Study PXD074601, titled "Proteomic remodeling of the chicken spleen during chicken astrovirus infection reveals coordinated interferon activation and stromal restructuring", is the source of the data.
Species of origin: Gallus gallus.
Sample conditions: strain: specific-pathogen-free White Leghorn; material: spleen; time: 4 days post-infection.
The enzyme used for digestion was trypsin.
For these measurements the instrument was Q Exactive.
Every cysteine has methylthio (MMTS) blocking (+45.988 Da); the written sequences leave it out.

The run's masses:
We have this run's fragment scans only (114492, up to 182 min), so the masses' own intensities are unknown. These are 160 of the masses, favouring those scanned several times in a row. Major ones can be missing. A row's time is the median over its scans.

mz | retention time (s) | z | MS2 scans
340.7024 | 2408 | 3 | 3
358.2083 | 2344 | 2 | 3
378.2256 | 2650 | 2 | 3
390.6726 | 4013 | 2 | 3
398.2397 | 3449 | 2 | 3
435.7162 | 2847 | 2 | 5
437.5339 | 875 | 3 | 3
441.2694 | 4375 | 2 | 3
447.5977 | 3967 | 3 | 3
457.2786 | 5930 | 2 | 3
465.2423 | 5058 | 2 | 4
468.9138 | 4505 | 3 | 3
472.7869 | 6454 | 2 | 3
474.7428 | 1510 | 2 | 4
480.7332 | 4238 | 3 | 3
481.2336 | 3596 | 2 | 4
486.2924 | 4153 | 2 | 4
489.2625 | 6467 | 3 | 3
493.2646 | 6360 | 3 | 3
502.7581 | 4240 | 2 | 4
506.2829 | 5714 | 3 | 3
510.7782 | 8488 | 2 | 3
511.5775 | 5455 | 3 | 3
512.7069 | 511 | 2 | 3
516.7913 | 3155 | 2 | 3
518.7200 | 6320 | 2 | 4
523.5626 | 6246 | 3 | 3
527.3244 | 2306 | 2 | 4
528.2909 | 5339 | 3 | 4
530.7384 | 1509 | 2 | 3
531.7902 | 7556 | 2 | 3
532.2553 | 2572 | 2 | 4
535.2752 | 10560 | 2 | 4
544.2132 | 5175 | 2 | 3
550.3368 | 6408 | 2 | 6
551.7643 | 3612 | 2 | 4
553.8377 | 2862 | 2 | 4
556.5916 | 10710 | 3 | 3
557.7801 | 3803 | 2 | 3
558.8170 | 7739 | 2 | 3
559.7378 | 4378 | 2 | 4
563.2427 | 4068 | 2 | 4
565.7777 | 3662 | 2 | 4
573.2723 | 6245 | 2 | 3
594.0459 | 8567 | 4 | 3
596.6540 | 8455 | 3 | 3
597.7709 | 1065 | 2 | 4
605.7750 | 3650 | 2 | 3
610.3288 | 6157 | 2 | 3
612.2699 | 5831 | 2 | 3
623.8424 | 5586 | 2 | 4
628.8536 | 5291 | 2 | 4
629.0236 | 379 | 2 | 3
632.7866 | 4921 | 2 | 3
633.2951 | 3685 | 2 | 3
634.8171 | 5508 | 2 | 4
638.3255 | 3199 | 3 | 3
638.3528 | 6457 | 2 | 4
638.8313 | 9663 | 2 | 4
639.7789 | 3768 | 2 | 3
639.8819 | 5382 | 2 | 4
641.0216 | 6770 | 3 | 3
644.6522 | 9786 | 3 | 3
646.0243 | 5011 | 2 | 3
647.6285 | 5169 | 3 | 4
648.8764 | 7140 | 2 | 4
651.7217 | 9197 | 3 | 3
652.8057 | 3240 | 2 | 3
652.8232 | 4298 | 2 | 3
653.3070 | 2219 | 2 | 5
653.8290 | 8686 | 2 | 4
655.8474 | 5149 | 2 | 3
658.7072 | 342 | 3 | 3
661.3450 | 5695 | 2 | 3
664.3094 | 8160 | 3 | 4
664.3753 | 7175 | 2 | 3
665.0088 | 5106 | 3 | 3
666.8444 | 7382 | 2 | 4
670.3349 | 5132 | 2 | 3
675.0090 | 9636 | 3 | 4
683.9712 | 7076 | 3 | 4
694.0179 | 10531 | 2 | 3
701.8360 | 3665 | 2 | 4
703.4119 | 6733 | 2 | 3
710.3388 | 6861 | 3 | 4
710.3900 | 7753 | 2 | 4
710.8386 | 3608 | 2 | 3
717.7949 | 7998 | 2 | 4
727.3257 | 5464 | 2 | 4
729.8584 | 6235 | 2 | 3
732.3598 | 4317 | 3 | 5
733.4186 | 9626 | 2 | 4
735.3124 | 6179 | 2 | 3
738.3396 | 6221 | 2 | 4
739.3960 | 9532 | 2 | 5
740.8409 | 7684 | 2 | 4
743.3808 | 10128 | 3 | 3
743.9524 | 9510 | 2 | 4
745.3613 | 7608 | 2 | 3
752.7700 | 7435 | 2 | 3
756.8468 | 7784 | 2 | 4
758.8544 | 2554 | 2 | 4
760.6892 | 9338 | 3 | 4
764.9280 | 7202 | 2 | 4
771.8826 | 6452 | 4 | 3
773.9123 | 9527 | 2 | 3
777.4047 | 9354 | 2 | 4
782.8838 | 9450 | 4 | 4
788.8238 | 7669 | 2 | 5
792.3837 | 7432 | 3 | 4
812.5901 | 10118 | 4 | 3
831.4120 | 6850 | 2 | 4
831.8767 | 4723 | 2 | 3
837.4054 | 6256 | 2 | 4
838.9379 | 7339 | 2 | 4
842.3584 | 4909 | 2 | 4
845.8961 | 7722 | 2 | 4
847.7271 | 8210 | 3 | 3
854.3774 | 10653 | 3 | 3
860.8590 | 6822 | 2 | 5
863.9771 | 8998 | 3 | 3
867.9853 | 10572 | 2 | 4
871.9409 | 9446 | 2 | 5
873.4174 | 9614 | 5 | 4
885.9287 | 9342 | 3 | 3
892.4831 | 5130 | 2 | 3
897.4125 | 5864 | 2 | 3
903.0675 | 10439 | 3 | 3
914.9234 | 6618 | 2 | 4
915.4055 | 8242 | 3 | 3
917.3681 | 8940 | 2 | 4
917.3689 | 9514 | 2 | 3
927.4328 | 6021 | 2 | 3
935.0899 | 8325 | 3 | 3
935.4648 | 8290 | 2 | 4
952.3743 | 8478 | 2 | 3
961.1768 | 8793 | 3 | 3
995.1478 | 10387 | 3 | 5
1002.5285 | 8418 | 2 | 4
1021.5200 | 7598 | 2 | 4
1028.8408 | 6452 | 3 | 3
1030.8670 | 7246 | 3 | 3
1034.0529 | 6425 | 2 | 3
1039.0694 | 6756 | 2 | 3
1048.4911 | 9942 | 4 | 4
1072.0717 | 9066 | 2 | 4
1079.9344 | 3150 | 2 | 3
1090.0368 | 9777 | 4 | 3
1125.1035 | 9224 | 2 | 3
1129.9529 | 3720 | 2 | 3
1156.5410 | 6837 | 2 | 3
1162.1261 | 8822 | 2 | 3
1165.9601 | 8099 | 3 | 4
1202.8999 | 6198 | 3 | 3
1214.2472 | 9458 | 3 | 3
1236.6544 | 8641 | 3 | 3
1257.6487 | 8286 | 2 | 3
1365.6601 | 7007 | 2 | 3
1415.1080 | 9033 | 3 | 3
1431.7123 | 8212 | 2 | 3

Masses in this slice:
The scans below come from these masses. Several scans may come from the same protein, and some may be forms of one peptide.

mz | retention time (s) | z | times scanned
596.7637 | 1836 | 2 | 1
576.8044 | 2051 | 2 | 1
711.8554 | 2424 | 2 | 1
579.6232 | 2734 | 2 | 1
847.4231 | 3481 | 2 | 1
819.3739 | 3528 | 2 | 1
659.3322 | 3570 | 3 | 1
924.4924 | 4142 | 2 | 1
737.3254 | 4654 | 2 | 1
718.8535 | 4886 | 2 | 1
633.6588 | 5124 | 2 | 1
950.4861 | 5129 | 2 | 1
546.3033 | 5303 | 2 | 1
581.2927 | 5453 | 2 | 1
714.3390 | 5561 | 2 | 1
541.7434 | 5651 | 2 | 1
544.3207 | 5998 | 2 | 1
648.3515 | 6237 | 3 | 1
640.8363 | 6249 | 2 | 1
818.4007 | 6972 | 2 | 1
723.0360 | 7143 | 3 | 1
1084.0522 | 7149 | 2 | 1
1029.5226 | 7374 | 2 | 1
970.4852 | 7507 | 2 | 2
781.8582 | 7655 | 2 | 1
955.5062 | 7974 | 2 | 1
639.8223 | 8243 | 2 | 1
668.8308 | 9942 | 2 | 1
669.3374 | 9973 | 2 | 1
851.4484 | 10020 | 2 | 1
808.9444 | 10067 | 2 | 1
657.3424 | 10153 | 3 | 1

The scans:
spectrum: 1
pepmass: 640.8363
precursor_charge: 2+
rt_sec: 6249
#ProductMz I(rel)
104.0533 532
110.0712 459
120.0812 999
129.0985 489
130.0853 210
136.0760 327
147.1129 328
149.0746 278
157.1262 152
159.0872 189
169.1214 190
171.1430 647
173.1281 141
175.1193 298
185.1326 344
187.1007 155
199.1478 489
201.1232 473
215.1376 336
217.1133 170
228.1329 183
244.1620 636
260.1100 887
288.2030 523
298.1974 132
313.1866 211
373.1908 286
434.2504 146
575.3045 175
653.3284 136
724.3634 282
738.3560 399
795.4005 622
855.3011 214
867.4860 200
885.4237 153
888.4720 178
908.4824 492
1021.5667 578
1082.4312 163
Interpretation: MQLLAASYDLR
Posterior probability: 0.99
Protein: Spectrin beta chain (SPTB, A0A8V0ZJ21)
Ion assignments: b2 = 260.1100 | y7 = 795.4005 | y9 = 1021.5667 | imm. M = 104.0533 | y2 = 288.2030 | y8 = 908.4824 | imm. Y = 136.0760 | y1 = 175.1193 | b3 = 373.1908 | y6 = 724.3634 | y5 = 653.3284

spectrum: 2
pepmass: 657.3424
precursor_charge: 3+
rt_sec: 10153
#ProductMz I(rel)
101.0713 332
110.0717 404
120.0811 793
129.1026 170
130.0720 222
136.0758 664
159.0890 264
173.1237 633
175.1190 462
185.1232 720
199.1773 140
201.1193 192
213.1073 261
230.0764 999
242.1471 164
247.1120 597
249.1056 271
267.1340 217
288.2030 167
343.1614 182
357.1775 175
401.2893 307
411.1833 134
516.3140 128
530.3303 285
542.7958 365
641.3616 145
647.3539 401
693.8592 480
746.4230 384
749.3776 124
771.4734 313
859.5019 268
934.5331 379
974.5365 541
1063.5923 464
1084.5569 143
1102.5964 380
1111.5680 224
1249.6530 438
Interpretation: DNILQHWEYLQELLR
Posterior probability: 0.99
Protein: Spectrin beta chain (SPTB, A0A8V0ZJ21)
Ion assignments: b2 = 230.0764 | imm. Y = 136.0758 | y10++ = 693.8592 | y8 = 1063.5923 | y1 = 175.1190 | y9 = 1249.6530 | imm. H = 110.0717 | y7 = 934.5331 | imm. Q = 101.0713 | y6 = 771.4734 | y3 = 401.2893 | y4 = 530.3303 | imm. W = 159.0890 | b3 = 343.1614 | y2 = 288.2030 | y5-NH3 = 641.3616 | y11-NH3++ = 749.3776

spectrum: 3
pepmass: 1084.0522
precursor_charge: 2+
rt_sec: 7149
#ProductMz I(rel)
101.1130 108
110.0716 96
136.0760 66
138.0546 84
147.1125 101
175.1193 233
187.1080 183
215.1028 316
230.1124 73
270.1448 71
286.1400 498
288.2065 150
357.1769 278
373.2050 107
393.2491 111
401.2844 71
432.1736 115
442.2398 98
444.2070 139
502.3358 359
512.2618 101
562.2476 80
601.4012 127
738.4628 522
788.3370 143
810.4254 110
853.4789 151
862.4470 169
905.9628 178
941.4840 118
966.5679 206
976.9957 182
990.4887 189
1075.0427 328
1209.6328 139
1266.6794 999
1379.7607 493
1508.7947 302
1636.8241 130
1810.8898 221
Interpretation: DVAASSQELGQDLDHVTILR
Posterior probability: 0.99
Protein: Spectrin beta chain (SPTB, A0A8V0ZJ21)
Ion assignments: y11 = 1266.6794 | y6 = 738.4628 | b3 = 286.1400 | y12 = 1379.7607 | y4 = 502.3358 | precursor-H2O++ = 1075.0427 | b2 = 215.1028 | y13 = 1508.7947 | b4 = 357.1769 | y1 = 175.1193 | y8 = 966.5679 | a2 = 187.1080 | y18++ = 976.9957 | y16++ = 905.9628 | y15++ = 862.4470 | y7 = 853.4789 | y2 = 288.2065 | b8 = 788.3370 | b5 = 444.2070 | y5 = 601.4012 | y17++ = 941.4840 | int SSQE = 432.1736 | y14-NH3++ = 810.4254 | imm. H = 110.0716 | int AAS = 230.1124 | y3 = 401.2844

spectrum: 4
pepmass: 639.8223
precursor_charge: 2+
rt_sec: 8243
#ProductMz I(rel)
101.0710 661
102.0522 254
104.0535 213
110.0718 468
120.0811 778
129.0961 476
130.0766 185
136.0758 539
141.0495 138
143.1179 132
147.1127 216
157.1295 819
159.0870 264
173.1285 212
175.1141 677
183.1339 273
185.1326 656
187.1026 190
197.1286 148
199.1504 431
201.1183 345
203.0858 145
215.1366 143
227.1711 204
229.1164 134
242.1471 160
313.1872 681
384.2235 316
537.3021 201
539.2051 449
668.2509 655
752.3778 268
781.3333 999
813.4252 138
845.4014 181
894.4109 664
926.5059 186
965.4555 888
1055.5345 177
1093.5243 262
Interpretation: ALQALLEACSGR isolated at M+1
Posterior probability: 0.99
Protein: Spectrin beta chain (SPTB, A0A8V0ZJ21)
Ion assignments: y7 = 781.3333 | y9 = 965.4555 | b3 = 313.1872 | y8 = 894.4109 | imm. Q = 101.0710 | y6 = 668.2509 | y5 = 539.2051 | b4 = 384.2235 | y10 = 1093.5243

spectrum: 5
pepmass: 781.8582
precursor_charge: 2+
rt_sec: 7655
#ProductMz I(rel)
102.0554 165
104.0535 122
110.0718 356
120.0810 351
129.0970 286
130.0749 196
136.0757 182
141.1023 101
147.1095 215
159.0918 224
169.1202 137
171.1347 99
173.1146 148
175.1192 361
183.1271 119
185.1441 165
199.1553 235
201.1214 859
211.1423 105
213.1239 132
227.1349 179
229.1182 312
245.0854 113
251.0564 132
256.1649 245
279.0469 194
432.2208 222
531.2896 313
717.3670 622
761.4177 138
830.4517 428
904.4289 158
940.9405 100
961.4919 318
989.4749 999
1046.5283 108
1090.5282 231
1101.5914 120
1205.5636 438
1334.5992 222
Interpretation: DLEDEMLWVQER
Posterior probability: 0.99
Protein: Spectrin beta chain (SPTB, A0A8V0ZJ21)
Ion assignments: a2 = 201.1214 | y5 = 717.3670 | y9 = 1205.5636 | y6 = 830.4517 | y1 = 175.1192 | y7 = 961.4919 | y4 = 531.2896 | b2 = 229.1182 | y8 = 1090.5282 | imm. W = 159.0918 | y3 = 432.2208 | y10 = 1334.5992 | imm. E = 102.0554 | imm. M = 104.0535

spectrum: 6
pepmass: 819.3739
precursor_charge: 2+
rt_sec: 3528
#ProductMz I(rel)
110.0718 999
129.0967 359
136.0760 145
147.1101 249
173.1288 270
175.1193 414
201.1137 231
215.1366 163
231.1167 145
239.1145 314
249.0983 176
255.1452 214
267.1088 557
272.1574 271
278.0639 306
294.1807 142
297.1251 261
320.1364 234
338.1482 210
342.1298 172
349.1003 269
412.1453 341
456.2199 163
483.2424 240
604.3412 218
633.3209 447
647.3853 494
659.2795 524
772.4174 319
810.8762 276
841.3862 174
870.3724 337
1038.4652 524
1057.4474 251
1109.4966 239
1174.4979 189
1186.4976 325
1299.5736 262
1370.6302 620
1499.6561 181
Interpretation: HEAIETDTAAYMER isolated at M+1
Posterior probability: 0.90
Protein: Spectrin beta chain (SPTB, A0A8V0ZJ21)
Ion assignments: imm. H = 110.0718 | y12 = 1370.6302 | b2 = 267.1088 | y1 = 175.1193 | y10 = 1186.4976 | a2 = 239.1145 | y11 = 1299.5736 | y9 = 1057.4474 | b3-H2O = 320.1364 | b3 = 338.1482 | y13 = 1499.6561 | b2-H2O = 249.0983 | y7 = 841.3862 | imm. Y = 136.0760

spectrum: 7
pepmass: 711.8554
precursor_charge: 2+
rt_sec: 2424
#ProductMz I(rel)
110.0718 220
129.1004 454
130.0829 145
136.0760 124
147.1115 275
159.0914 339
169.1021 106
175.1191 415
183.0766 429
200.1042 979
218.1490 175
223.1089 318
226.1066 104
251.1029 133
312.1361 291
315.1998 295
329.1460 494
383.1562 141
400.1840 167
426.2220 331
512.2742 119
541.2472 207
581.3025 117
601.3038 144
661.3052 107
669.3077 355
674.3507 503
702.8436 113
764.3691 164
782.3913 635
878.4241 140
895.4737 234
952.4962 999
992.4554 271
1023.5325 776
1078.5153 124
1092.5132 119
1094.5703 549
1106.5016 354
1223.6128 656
Interpretation: AQEAAGLLQDNHR
Posterior probability: 0.99
Protein: Spectrin beta chain (SPTB, A0A8V0ZJ21)
Ion assignments: y8 = 952.4962 | b2 = 200.1042 | y9 = 1023.5325 | y11 = 1223.6128 | y6 = 782.3913 | y10 = 1094.5703 | b3 = 329.1460 | b2-NH3 = 183.0766 | y1 = 175.1191 | y5 = 669.3077 | y3 = 426.2220 | y7 = 895.4737 | imm. H = 110.0718 | y4 = 541.2472 | b4 = 400.1840 | b4-NH3 = 383.1562 | y9++ = 512.2742

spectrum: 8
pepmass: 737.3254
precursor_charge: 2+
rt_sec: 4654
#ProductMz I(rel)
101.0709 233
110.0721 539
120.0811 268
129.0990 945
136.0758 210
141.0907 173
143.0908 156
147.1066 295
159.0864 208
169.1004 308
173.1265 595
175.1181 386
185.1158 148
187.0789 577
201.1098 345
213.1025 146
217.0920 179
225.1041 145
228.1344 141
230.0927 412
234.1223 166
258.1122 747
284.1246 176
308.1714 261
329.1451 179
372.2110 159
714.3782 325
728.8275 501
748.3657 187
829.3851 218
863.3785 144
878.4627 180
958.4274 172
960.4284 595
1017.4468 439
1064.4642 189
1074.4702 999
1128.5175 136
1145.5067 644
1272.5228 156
Interpretation: GEAAAGGPCPELAER
Posterior probability: 0.99
Protein: Spectrin beta chain (SPTB, A0A8V0ZJ21)
Ion assignments: y10 = 1074.4702 | y11 = 1145.5067 | y8 = 960.4284 | y9 = 1017.4468 | y1 = 175.1181 | y6 = 714.3782 | b4 = 329.1451 | y7 = 863.3785

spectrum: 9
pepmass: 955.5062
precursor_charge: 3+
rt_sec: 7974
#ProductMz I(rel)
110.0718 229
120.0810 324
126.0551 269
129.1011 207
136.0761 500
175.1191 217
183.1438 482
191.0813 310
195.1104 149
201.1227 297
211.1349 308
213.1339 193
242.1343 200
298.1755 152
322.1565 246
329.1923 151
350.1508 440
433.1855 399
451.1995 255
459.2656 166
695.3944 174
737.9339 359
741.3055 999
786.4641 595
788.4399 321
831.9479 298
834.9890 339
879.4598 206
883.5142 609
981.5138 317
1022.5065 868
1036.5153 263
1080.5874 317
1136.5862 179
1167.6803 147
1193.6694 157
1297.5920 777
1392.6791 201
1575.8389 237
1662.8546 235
Interpretation: EVPISN[Deamidated]GSGFLVSPDGLIVTNAHVVANR isolated at M+1
Posterior probability: 0.80
Could also be: EVPISNGSGFLVSPDGLIVTNAHVVANR isolated at M+2, 0.10
Deamidation and a 13C precursor both add about 1 Da.
Protein: Serine protease HTRA2, mitochondrial (HTRA2, A0A8V0XKW4)
Ion assignments (top candidate): imm. F = 120.0810 | y15++ = 788.4399 | y9 = 981.5138 | y10 = 1080.5874 | y16++ = 831.9479 | a2 = 201.1227 | y15 = 1575.8389 | imm. H = 110.0718 | y1 = 175.1191 | y6 = 695.3944 | y4 = 459.2656 | y11 = 1193.6694 | a3 = 298.1755

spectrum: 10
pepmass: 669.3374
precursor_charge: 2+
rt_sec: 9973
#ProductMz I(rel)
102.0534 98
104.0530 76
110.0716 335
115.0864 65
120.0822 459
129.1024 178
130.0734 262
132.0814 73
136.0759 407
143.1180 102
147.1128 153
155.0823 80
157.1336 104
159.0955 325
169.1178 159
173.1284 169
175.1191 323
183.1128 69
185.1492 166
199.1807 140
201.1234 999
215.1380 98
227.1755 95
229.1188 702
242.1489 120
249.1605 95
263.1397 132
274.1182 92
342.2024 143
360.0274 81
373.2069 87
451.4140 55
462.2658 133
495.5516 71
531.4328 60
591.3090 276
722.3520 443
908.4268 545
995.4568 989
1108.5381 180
Interpretation: DLLSWMESTVR isolated at M+1
Posterior probability: 0.90
Protein: Spectrin beta chain (SPTB, A0A8V0ZJ21)
Ion assignments: a2 = 201.1234 | y8 = 995.4568 | b2 = 229.1188 | y7 = 908.4268 | y6 = 722.3520 | y1 = 175.1191 | y5 = 591.3090 | y9 = 1108.5381 | b3 = 342.2024 | int LL-CO = 199.1807 | y4 = 462.2658 | imm. E = 102.0534 | int LL = 227.1755 | int SW = 274.1182 | imm. M = 104.0530

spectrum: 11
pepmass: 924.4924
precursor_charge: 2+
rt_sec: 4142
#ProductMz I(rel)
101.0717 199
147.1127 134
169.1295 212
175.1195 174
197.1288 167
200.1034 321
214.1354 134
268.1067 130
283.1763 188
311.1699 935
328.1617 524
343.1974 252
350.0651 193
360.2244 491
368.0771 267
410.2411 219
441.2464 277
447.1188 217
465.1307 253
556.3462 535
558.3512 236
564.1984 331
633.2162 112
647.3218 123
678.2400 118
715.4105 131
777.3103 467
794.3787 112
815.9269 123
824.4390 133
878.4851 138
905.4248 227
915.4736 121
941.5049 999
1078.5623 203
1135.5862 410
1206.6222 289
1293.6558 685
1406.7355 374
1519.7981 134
Interpretation: AQQLLSAGHPEGEQIIR isolated at M+1
Posterior probability: 0.99
Protein: Spectrin beta chain (SPTB, A0A8V0ZJ21)
Ion assignments: y8 = 941.5049 | y12 = 1293.6558 | b3 = 328.1617 | y10 = 1135.5862 | y13 = 1406.7355 | b2 = 200.1034 | y11 = 1206.6222 | b4 = 441.2464 | y9 = 1078.5623 | imm. Q = 101.0717 | y1 = 175.1195 | y15++ = 824.4390 | y6 = 715.4105 | y15-NH3++ = 815.9269 | precursor-NH3++ = 915.4736

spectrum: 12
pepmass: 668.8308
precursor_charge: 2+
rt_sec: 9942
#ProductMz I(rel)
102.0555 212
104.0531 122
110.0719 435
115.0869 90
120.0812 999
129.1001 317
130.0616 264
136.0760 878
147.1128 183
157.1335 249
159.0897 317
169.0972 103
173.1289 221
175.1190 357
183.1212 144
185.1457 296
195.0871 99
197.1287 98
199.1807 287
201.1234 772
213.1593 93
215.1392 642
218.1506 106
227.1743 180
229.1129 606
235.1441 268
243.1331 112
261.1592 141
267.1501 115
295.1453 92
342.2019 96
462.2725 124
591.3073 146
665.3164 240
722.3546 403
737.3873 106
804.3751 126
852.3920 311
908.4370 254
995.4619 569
Interpretation: DLLSWMESTVR
Posterior probability: 0.99
Protein: Spectrin beta chain (SPTB, A0A8V0ZJ21)
Ion assignments: a2 = 201.1234 | y8 = 995.4619 | y6 = 722.3546 | y1 = 175.1190 | imm. W = 159.0897 | y7 = 908.4370 | imm. E = 102.0555 | y5 = 591.3073 | y4 = 462.2725 | imm. M = 104.0531 | b3 = 342.2019

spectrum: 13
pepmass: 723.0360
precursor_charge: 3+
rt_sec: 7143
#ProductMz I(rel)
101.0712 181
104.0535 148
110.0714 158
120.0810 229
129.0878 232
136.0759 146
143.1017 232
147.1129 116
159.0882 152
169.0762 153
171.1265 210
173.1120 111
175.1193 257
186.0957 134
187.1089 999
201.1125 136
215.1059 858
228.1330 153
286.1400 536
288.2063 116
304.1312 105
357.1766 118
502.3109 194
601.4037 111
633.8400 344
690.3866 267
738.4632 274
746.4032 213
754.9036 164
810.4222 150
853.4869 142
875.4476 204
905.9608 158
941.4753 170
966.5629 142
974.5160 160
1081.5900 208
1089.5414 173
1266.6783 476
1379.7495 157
The same neutral mass as scan 3, at another charge and at about the same time. Shared peaks include that scan's y5, y6, y7, y8, y11, y12, y16++ and y17++.
Interpretation: DVAASSQELGQDLDHVTILR
Posterior probability: 0.99
Protein: Spectrin beta chain (SPTB, A0A8V0ZJ21)
Ion assignments: a2 = 187.1089 | b2 = 215.1059 | b3 = 286.1400 | y11 = 1266.6783 | y11++ = 633.8400 | y6 = 738.4632 | y12++ = 690.3866 | y1 = 175.1193 | y13-NH3++ = 746.4032 | y9 = 1081.5900 | imm. Q = 101.0712 | y17++ = 941.4753 | y13++ = 754.9036 | imm. H = 110.0714 | y16++ = 905.9608 | y12 = 1379.7495 | y14-NH3++ = 810.4222 | y7 = 853.4869 | y8 = 966.5629 | b4 = 357.1766 | y2 = 288.2063 | y5 = 601.4037

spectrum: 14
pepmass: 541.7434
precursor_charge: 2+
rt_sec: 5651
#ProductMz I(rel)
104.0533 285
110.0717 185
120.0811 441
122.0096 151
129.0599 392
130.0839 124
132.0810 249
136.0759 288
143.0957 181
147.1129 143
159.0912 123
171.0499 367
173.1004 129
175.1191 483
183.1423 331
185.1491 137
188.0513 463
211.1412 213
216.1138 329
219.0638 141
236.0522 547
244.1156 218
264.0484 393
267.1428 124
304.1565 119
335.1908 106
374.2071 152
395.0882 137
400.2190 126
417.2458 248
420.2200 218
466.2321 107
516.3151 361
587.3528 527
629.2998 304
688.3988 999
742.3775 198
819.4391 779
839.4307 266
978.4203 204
Interpretation: NCMTAVLER
Posterior probability: 0.99
Protein: Receptor expression-enhancing protein (REEP5, A0A8V0XXE8)
Ion assignments: y6 = 688.3988 | y7 = 819.4391 | a2 = 236.0522 | y5 = 587.3528 | y1 = 175.1191 | b2 = 264.0484 | y4 = 516.3151 | imm. M = 104.0533 | y3 = 417.2458 | b3 = 395.0882 | y3-NH3 = 400.2190
Another precursor seems to contribute: GWPLYMSTK (2+, m/z 541.77): y1 = 147.1129 | y3 = 335.1908 | y4 = 466.2321 | y5 = 629.2998 | y6 = 742.3775 | y7 = 839.4307

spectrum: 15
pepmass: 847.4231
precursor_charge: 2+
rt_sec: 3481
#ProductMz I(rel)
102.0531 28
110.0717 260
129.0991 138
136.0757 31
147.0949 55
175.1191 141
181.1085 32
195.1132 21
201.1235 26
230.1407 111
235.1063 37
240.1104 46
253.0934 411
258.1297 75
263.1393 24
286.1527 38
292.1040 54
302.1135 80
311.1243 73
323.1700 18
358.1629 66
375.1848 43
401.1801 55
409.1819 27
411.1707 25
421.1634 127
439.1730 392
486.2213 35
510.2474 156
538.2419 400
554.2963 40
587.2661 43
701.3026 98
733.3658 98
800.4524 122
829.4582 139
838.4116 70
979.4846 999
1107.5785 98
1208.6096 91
Interpretation: LDEQTKPGSLSFSER
Posterior probability: 0.90
Protein: Runt-related transcription factor (RUNX1, A0A3Q2TTQ9)
Ion assignments: y9 = 979.4846 | y1 = 175.1191 | y13++ = 733.3658 | y10 = 1107.5785 | y11 = 1208.6096 | precursor-H2O++ = 838.4116 | b3 = 358.1629 | b5 = 587.2661 | y10++ = 554.2963 | y2-H2O = 286.1527 | b4 = 486.2213 | a2 = 201.1235

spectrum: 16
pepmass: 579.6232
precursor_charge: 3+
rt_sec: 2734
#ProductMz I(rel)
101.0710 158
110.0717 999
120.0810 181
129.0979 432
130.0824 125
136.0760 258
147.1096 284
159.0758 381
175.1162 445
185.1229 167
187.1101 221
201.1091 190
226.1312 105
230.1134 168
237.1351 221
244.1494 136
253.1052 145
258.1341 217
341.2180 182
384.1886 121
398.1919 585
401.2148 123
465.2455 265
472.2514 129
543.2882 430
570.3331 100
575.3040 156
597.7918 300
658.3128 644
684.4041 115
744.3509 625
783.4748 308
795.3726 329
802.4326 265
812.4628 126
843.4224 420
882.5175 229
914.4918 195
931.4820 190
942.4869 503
Interpretation: TLREEDVVHDAAPER
Posterior probability: 0.99
Protein: Spectrin beta chain (SPTB, A0A8V0ZJ21)
Ion assignments: imm. H = 110.0717 | y6 = 658.3128 | b6 = 744.3509 | y7++ = 398.1919 | b8 = 942.4869 | y1 = 175.1162 | y5 = 543.2882 | b7 = 843.4224 | y7 = 795.3726 | b10++ = 597.7918 | int VH = 237.1351 | a8 = 914.4918 | y3++ = 201.1091 | y4 = 472.2514 | y3 = 401.2148 | y3-NH3 = 384.1886

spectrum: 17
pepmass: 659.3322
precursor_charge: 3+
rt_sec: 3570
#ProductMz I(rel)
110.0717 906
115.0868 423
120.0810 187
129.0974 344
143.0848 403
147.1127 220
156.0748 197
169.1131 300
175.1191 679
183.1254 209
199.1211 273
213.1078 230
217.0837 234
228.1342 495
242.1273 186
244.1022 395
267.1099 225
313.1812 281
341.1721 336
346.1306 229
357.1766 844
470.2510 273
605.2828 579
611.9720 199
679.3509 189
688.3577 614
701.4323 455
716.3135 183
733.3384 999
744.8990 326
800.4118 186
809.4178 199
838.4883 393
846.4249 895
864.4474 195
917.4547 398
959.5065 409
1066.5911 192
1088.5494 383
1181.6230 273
Interpretation: AASEELGHDEVHTQALLR
Posterior probability: 0.99
Protein: Spectrin beta chain (SPTB, A0A8V0ZJ21)
Ion assignments: imm. H = 110.0717 | y1 = 175.1191 | y12++ = 688.3577 | y6 = 701.4323 | a2 = 115.0868 | y16++ = 917.4547 | y7 = 838.4883 | y13++ = 744.8990 | y10 = 1181.6230 | y16+++ = 611.9720 | y14++ = 809.4178 | y9 = 1066.5911 | y12-H2O++ = 679.3509 | y14-H2O++ = 800.4118

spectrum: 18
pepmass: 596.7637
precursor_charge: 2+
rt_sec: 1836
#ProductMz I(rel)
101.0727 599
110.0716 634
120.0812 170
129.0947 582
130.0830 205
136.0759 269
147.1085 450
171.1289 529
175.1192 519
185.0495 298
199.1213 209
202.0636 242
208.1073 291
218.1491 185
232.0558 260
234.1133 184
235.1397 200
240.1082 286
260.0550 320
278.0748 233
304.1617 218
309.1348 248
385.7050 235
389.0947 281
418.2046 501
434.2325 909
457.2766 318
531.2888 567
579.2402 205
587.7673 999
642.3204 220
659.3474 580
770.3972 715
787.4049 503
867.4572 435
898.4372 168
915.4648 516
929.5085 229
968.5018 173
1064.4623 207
Interpretation: QCQQQLNER
Posterior probability: 0.99
Protein: Spectrin beta chain (SPTB, A0A8V0ZJ21)
Ion assignments: a1 = 101.0727 | y5 = 659.3474 | y4 = 531.2888 | y1 = 175.1192 | y7 = 915.4648 | y6 = 787.4049 | y3 = 418.2046 | b2-H2O = 260.0550 | b3-NH3 = 389.0947 | y5-NH3 = 642.3204 | y2 = 304.1617 | y8 = 1064.4623 | y7-NH3 = 898.4372

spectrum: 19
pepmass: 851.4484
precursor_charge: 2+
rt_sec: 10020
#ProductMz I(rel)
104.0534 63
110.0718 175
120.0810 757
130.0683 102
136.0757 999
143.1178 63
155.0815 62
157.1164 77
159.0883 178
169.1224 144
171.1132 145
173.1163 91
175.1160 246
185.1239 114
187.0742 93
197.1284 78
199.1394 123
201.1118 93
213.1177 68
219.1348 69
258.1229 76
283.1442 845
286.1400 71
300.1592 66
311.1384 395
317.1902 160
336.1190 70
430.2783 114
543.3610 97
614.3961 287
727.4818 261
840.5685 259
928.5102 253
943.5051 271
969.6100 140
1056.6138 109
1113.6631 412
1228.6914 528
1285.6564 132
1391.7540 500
Interpretation: YFYDGSELLALIAAR
Posterior probability: 0.99
Protein: Spectrin beta chain (SPTB, A0A8V0ZJ21)
Ion assignments: imm. Y = 136.0757 | a2 = 283.1442 | imm. F = 120.0810 | y12 = 1228.6914 | y13 = 1391.7540 | y11 = 1113.6631 | b2 = 311.1384 | y6 = 614.3961 | y7 = 727.4818 | y8 = 840.5685 | y1 = 175.1160 | y3 = 317.1902 | y9 = 969.6100 | y4 = 430.2783 | y5 = 543.3610 | int YDG = 336.1190

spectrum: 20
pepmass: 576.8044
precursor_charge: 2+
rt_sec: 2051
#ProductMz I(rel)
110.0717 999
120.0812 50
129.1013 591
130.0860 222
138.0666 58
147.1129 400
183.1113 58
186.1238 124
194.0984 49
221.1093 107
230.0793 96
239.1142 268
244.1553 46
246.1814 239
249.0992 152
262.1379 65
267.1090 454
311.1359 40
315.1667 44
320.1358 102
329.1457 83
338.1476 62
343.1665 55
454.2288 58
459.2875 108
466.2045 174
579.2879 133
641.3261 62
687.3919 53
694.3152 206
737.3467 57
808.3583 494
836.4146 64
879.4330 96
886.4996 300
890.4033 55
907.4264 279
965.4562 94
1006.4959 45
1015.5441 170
Interpretation: HEAQLDNVVK
Posterior probability: 0.99
Protein: Receptor expression-enhancing protein (REEP5, A0A8V0XXE8)
Ion assignments: imm. H = 110.0717 | y1-H2O = 129.1013 | b7 = 808.3583 | b2 = 267.1090 | y1 = 147.1129 | y8 = 886.4996 | b8 = 907.4264 | a2 = 239.1142 | y2 = 246.1814 | y1-NH3 = 130.0860 | b6 = 694.3152 | b4 = 466.2045 | y9 = 1015.5441 | b2-H2O = 249.0992 | b5 = 579.2879 | y4 = 459.2875 | b3-H2O = 320.1358 | int DN = 230.0793 | a8 = 879.4330 | int EAQ = 329.1457 | b3 = 338.1476 | b8-NH3 = 890.4033 | b9 = 1006.4959 | int EAQ-H2O = 311.1359

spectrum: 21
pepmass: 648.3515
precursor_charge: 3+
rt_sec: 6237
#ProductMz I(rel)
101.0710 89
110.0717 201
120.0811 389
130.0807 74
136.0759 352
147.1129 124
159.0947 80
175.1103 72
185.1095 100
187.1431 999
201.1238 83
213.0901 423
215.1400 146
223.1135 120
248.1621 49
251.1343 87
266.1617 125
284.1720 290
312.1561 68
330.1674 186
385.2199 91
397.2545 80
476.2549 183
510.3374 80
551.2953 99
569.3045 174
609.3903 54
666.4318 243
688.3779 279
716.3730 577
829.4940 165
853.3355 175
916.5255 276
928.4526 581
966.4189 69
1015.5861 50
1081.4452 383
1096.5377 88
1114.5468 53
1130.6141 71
Interpretation: LRDPSFPDVSYGVLIHK
Posterior probability: 0.99
Protein: Serine protease HTRA2, mitochondrial (HTRA2, A0A8V0XKW4)
Ion assignments: b8 = 928.4526 | b6 = 716.3730 | imm. F = 120.0811 | imm. Y = 136.0759 | y2 = 284.1720 | a6 = 688.3779 | y8 = 916.5255 | y6 = 666.4318 | imm. H = 110.0717 | b5 = 569.3045 | y7 = 829.4940 | y2-H2O = 266.1617 | y1 = 147.1129 | b5-H2O = 551.2953 | b3 = 385.2199 | b10-H2O = 1096.5377 | y4 = 510.3374 | y3 = 397.2545 | y10 = 1130.6141 | int PDV = 312.1561 | b10 = 1114.5468 | y9 = 1015.5861
Another precursor seems to contribute: TIDLCNNPMTK (2+, m/z 648.29): b2 = 215.1400 | y2 = 248.1621 | b3 = 330.1674 | y4 = 476.2549 | y7 = 853.3355 | y8 = 966.4189 | y9 = 1081.4452

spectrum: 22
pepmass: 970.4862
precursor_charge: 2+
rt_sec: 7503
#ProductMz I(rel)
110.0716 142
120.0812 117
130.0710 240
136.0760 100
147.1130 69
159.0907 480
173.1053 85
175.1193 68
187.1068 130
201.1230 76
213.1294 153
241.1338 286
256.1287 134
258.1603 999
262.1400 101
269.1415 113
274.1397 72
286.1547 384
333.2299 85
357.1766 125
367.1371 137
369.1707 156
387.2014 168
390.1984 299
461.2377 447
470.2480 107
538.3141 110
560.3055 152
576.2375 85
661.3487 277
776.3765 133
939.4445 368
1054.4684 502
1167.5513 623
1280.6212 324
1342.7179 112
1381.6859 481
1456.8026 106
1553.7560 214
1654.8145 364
Interpretation: WVTTATLLDYDTVAGADK
Posterior probability: 0.99
Protein: Splicing factor 3B subunit 3 (SF3B3, A0A1D6UPS9)
Ion assignments: a2 = 258.1603 | y11 = 1167.5513 | y10 = 1054.4684 | y13 = 1381.6859 | imm. W = 159.0907 | y5 = 461.2377 | b2 = 286.1547 | y9 = 939.4445 | y16 = 1654.8145 | y12 = 1280.6212 | y4 = 390.1984 | y7 = 661.3487 | y15 = 1553.7560 | b3 = 387.2014 | y6 = 560.3055 | int TTA-H2O = 256.1287 | y8 = 776.3765 | y2 = 262.1400 | imm. Y = 136.0760 | int VT = 201.1230 | int TTA = 274.1397 | y1 = 147.1130

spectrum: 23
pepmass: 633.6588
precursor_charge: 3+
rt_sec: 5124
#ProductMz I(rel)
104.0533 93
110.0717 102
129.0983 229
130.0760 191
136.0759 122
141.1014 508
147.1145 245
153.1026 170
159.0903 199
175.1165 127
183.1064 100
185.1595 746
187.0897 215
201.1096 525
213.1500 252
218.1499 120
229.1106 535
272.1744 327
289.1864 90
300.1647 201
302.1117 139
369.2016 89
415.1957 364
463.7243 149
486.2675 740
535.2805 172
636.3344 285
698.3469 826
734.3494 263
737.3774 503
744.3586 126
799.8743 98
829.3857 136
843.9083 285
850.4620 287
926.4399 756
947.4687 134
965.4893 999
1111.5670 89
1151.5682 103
Interpretation: LVAQDNFGHDLTAVEAAK
Posterior probability: 0.90
Protein: Spectrin beta chain (SPTB, A0A8V0ZJ21)
Ion assignments: y16++ = 843.9083 | y1 = 147.1145 | y14++ = 744.3586 | y2 = 218.1499 | imm. H = 110.0717 | y15-NH3++ = 799.8743 | y3 = 289.1864 | y11 = 1111.5670
Another precursor seems to contribute: LWDLTTGTTTR (2+, m/z 632.83): b3 = 415.1957 | y5 = 535.2805 | y6 = 636.3344 | y7 = 737.3774 | y8 = 850.4620 | y9 = 965.4893 | y10 = 1151.5682

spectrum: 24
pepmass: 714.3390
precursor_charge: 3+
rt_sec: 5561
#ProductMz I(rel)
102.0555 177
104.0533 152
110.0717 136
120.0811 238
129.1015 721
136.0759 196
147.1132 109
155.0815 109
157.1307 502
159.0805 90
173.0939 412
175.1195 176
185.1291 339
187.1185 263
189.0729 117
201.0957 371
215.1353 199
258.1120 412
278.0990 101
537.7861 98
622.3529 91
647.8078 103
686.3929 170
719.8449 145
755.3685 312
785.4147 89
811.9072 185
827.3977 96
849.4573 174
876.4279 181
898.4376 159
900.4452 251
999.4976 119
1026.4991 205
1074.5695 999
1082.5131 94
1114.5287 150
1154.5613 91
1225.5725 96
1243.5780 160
Interpretation: AEGMELASCKPQYGAVVGQR isolated at M+1
Posterior probability: 0.90
Protein: Spectrin beta chain (SPTB, A0A8V0ZJ21)
Ion assignments: y10 = 1074.5695 | b3 = 258.1120 | a2 = 173.0939 | int LA = 185.1291 | y14++ = 755.3685 | imm. Y = 136.0759 | y15++ = 811.9072 | y16++ = 876.4279 | imm. E = 102.0555 | y1 = 175.1195 | y8 = 849.4573 | y7 = 686.3929 | imm. M = 104.0533 | y13++ = 719.8449 | int CK = 278.0990 | y10++ = 537.7861

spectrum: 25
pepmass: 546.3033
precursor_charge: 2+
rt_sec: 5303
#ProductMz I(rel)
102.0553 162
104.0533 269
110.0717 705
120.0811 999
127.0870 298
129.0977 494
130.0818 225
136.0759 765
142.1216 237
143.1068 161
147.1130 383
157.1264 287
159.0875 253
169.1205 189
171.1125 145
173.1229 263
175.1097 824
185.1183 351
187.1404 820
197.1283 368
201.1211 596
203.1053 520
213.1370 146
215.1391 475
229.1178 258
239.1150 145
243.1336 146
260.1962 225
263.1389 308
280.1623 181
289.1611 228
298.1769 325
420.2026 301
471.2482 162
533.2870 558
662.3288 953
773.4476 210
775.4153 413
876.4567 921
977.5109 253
Interpretation: LTTLELMGGR isolated at M+1
Posterior probability: 0.99
Protein: Spectrin beta chain (SPTB, A0A8V0ZJ21)
Ion assignments: y6 = 662.3288 | y8 = 876.4567 | y5 = 533.2870 | b2 = 215.1391 | y7 = 775.4153 | b2-H2O = 197.1283 | b3-H2O = 298.1769 | y4 = 420.2026 | imm. M = 104.0533 | y9 = 977.5109 | y3 = 289.1611 | imm. E = 102.0553

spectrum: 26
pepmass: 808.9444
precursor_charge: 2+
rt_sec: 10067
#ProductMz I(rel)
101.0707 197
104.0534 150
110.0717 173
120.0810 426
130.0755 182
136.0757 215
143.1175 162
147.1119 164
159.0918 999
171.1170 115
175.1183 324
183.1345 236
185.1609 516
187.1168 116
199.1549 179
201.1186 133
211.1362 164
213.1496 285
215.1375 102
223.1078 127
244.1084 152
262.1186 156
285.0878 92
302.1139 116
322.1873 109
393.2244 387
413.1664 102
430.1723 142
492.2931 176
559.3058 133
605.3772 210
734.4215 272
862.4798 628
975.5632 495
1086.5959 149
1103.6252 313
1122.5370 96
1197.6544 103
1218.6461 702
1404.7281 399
Interpretation: VLWDQLQELVAFR
Posterior probability: 0.99
Protein: Spectrin beta chain (SPTB, A0A8V0ZJ21)
Ion assignments: imm. W = 159.0918 | y10 = 1218.6461 | y7 = 862.4798 | y8 = 975.5632 | imm. F = 120.0810 | y11 = 1404.7281 | y3 = 393.2244 | y1 = 175.1183 | y9 = 1103.6252 | y6 = 734.4215 | y5 = 605.3772 | imm. Q = 101.0707 | y4 = 492.2931 | y9-NH3 = 1086.5959 | int WDQ = 430.1723 | int WD = 302.1139 | y2 = 322.1873

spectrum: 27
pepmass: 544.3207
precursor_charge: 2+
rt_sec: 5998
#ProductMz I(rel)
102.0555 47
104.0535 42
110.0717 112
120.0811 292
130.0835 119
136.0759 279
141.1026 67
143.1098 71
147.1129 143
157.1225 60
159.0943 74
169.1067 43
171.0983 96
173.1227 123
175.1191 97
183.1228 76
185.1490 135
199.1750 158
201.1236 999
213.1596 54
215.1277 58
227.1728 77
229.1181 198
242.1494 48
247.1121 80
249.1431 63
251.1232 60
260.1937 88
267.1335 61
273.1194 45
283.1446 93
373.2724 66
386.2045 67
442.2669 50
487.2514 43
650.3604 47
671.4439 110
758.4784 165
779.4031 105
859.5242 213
Interpretation: DLTSANLLLK
Posterior probability: 0.99
Protein: Spectrin beta chain (SPTB, A0A8V0ZJ21)
Ion assignments: a2 = 201.1236 | y8 = 859.5242 | b2 = 229.1181 | y7 = 758.4784 | y1 = 147.1129 | y6 = 671.4439 | y2 = 260.1937 | int SANL = 386.2045 | int SAN = 273.1194

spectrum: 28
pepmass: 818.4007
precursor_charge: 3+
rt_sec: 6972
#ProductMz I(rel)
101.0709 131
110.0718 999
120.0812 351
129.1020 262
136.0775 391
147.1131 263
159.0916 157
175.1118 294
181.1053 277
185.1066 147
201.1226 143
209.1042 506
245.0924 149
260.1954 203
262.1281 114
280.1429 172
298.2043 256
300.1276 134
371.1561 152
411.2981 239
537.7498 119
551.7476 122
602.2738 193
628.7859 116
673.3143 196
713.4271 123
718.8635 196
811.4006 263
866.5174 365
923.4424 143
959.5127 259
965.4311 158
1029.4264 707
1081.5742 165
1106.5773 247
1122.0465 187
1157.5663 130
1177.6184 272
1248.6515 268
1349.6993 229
Interpretation: HAAALEDAEGHTAAFTALLEAGER isolated at M+2
Posterior probability: 0.90
Protein: Spectrin beta chain (SPTB, A0A8V0ZJ21)
Ion assignments: imm. H = 110.0718 | b2 = 209.1042 | imm. F = 120.0812 | a2 = 181.1053 | y11 = 1177.6184 | y12 = 1248.6515 | y9 = 959.5127 | y10 = 1106.5773 | y13 = 1349.6993 | b14++ = 673.3143 | b12++ = 602.2738 | y22++ = 1122.0465 | b3 = 280.1429 | b10 = 965.4311 | y23++ = 1157.5663 | b11++ = 551.7476 | b13-H2O++ = 628.7859 | b3-H2O = 262.1281

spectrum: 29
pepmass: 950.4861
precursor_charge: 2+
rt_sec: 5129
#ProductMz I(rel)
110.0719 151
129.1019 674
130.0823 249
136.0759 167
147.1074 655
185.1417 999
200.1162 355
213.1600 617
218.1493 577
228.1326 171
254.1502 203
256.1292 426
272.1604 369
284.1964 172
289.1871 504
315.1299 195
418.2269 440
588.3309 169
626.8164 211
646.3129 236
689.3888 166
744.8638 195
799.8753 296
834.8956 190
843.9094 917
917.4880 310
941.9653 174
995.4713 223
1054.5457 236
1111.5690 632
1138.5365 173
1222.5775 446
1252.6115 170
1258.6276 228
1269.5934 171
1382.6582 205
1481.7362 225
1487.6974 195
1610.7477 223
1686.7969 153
Interpretation: LVAQDNFGHDLTAVEAAK isolated at M+1
Posterior probability: 0.99
Protein: Spectrin beta chain (SPTB, A0A8V0ZJ21)
Ion assignments: y16++ = 843.9094 | y1-H2O = 129.1019 | y11 = 1111.5690 | b2 = 213.1600 | y2 = 218.1493 | y3 = 289.1871 | y4 = 418.2269 | y3-NH3 = 272.1604 | y9 = 917.4880 | y15-NH3++ = 799.8753 | y10 = 1054.5457 | y12 = 1258.6276 | b14 = 1481.7362 | b15 = 1610.7477 | b13 = 1382.6582 | int AQD = 315.1299 | y14 = 1487.6974 | y16-H2O++ = 834.8956 | b3 = 284.1964 | y6 = 588.3309 | y7 = 689.3888 | y16 = 1686.7969 | imm. H = 110.0719

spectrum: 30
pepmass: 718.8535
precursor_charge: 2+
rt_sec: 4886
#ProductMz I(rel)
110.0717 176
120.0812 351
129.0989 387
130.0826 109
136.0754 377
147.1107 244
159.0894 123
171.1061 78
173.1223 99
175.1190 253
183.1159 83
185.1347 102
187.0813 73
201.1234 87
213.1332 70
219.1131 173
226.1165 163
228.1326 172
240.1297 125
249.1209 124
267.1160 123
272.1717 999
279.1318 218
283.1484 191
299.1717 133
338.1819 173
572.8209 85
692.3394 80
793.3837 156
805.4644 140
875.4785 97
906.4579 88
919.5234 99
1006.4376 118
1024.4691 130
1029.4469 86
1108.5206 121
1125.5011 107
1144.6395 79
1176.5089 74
Interpretation: LSGASDLTAFSDPR
Posterior probability: 0.99
Protein: Runt-related transcription factor (RUNX1, A0A3Q2TTQ9)
Ion assignments: y2 = 272.1717 | imm. F = 120.0812 | y1 = 175.1190 | y7 = 793.3837 | y10 = 1108.5206 | b2 = 201.1234 | y6 = 692.3394

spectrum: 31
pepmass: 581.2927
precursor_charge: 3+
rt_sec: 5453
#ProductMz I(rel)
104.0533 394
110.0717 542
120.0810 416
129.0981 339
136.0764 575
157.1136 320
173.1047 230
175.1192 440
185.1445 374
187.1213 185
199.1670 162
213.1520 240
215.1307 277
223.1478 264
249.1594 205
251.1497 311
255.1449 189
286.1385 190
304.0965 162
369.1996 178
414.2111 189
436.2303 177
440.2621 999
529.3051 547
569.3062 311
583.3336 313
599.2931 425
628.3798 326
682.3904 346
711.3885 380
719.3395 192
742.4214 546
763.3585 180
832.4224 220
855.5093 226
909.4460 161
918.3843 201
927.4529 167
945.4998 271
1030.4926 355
Interpretation: HIANYICGIQTIGHR
Posterior probability: 0.99
Protein: Splicing factor 3B subunit 3 (SF3B3, A0A1D6UPS9)
Ion assignments: imm. Y = 136.0764 | imm. H = 110.0717 | y1 = 175.1192 | b5 = 599.2931 | y6 = 711.3885 | y9 = 1030.4926 | y5 = 583.3336 | b2 = 251.1497 | y3 = 369.1996 | b4 = 436.2303

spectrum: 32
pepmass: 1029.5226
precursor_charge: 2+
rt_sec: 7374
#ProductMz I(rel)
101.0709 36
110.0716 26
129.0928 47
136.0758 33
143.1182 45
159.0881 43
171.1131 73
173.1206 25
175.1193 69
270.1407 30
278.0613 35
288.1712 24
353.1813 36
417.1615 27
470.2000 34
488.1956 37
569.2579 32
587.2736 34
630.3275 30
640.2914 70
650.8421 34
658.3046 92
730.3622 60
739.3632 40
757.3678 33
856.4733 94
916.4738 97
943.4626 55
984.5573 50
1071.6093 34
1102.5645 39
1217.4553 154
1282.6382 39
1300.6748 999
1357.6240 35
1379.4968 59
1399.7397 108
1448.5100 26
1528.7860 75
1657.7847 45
Interpretation: AVAGTEEVPTSVGEAEELLR isolated at M+1
Posterior probability: 0.90
Protein: Spectrin beta chain (SPTB, A0A8V0ZJ21)
Ion assignments: y12 = 1300.6748 | y13 = 1399.7397 | y8 = 916.4738 | b7 = 658.3046 | y14 = 1528.7860 | b2 = 171.1131 | b7-H2O = 640.2914 | y1 = 175.1193 | a2 = 143.1182 | b8-H2O = 739.3632 | y10 = 1102.5645 | y12++ = 650.8421 | b8 = 757.3678 | int GTEE = 417.1615

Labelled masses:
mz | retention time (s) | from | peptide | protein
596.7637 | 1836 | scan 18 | QCQQQLNER | SPTB
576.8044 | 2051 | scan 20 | HEAQLDNVVK | REEP5
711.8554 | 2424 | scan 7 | AQEAAGLLQDNHR | SPTB
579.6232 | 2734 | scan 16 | TLREEDVVHDAAPER | SPTB
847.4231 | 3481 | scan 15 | LDEQTKPGSLSFSER | RUNX1
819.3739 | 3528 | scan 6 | HEAIETDTAAYMER isolated at M+1 | SPTB
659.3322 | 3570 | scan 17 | AASEELGHDEVHTQALLR | SPTB
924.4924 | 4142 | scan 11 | AQQLLSAGHPEGEQIIR isolated at M+1 | SPTB
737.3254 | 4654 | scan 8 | GEAAAGGPCPELAER | SPTB
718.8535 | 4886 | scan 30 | LSGASDLTAFSDPR | RUNX1
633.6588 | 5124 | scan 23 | LVAQDNFGHDLTAVEAAK | SPTB
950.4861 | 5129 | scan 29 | LVAQDNFGHDLTAVEAAK isolated at M+1 | SPTB
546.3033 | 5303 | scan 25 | LTTLELMGGR isolated at M+1 | SPTB
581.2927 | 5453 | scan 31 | HIANYICGIQTIGHR | SF3B3
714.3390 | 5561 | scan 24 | AEGMELASCKPQYGAVVGQR isolated at M+1 | SPTB
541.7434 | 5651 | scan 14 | NCMTAVLER | REEP5
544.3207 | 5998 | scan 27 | DLTSANLLLK | SPTB
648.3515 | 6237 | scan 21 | LRDPSFPDVSYGVLIHK | HTRA2
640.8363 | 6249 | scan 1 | MQLLAASYDLR | SPTB
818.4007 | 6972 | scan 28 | HAAALEDAEGHTAAFTALLEAGER isolated at M+2 | SPTB
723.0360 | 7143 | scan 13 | DVAASSQELGQDLDHVTILR | SPTB
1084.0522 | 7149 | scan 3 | DVAASSQELGQDLDHVTILR | SPTB
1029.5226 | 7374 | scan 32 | AVAGTEEVPTSVGEAEELLR isolated at M+1 | SPTB
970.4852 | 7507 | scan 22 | WVTTATLLDYDTVAGADK | SF3B3
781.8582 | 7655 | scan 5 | DLEDEMLWVQER | SPTB
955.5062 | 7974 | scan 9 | EVPISN[Deamidated]GSGFLVSPDGLIVTNAHVVANR isolated at M+1 (uncertain) | HTRA2
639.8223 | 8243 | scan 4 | ALQALLEACSGR isolated at M+1 | SPTB
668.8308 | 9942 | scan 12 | DLLSWMESTVR | SPTB
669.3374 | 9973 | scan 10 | DLLSWMESTVR isolated at M+1 | SPTB
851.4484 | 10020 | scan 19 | YFYDGSELLALIAAR | SPTB
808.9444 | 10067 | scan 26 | VLWDQLQELVAFR | SPTB
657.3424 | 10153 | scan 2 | DNILQHWEYLQELLR | SPTB

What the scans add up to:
- Scans 1, 2, 3, 4, 5, 6, 7, 8, 10, 11, 12, 13, 16, 17, 18, 19, 23, 24, 25, 26, 27, 28, 29 and 32: 21 peptides of Spectrin beta chain (SPTB, A0A8V0ZJ21). These scans cover residues 440-457, 460-473, 500-514, 718-730, 761-778, 922-930, 1078-1097, 1099-1122, 1259-1271, 1330-1349, 1406-1415, 1482-1493, 1537-1551, 1640-1656, 1703-1722, 1783-1793, 1795-1809, 1877-1888, 1907-1917 and 2064-2088 of its 2295 residues.
- Scans 9 and 21: 2 peptides of Serine protease HTRA2, mitochondrial (HTRA2, A0A8V0XKW4). These scans cover residues 121-148 and 325-341 of its 404 residues.
- Scans 14 and 20: 2 peptides of Receptor expression-enhancing protein (REEP5, A0A8V0XXE8). These scans cover residues 130-138 and 261-270 of its 302 residues.
- Scans 15 and 30: 2 peptides of Runt-related transcription factor (RUNX1, A0A3Q2TTQ9). These scans cover residues 196-210 and 307-320 of its 472 residues.
- Scans 22 and 31: 2 peptides of Splicing factor 3B subunit 3 (SF3B3, A0A1D6UPS9). These scans cover residues 985-999 and 1032-1049 of its 1217 residues.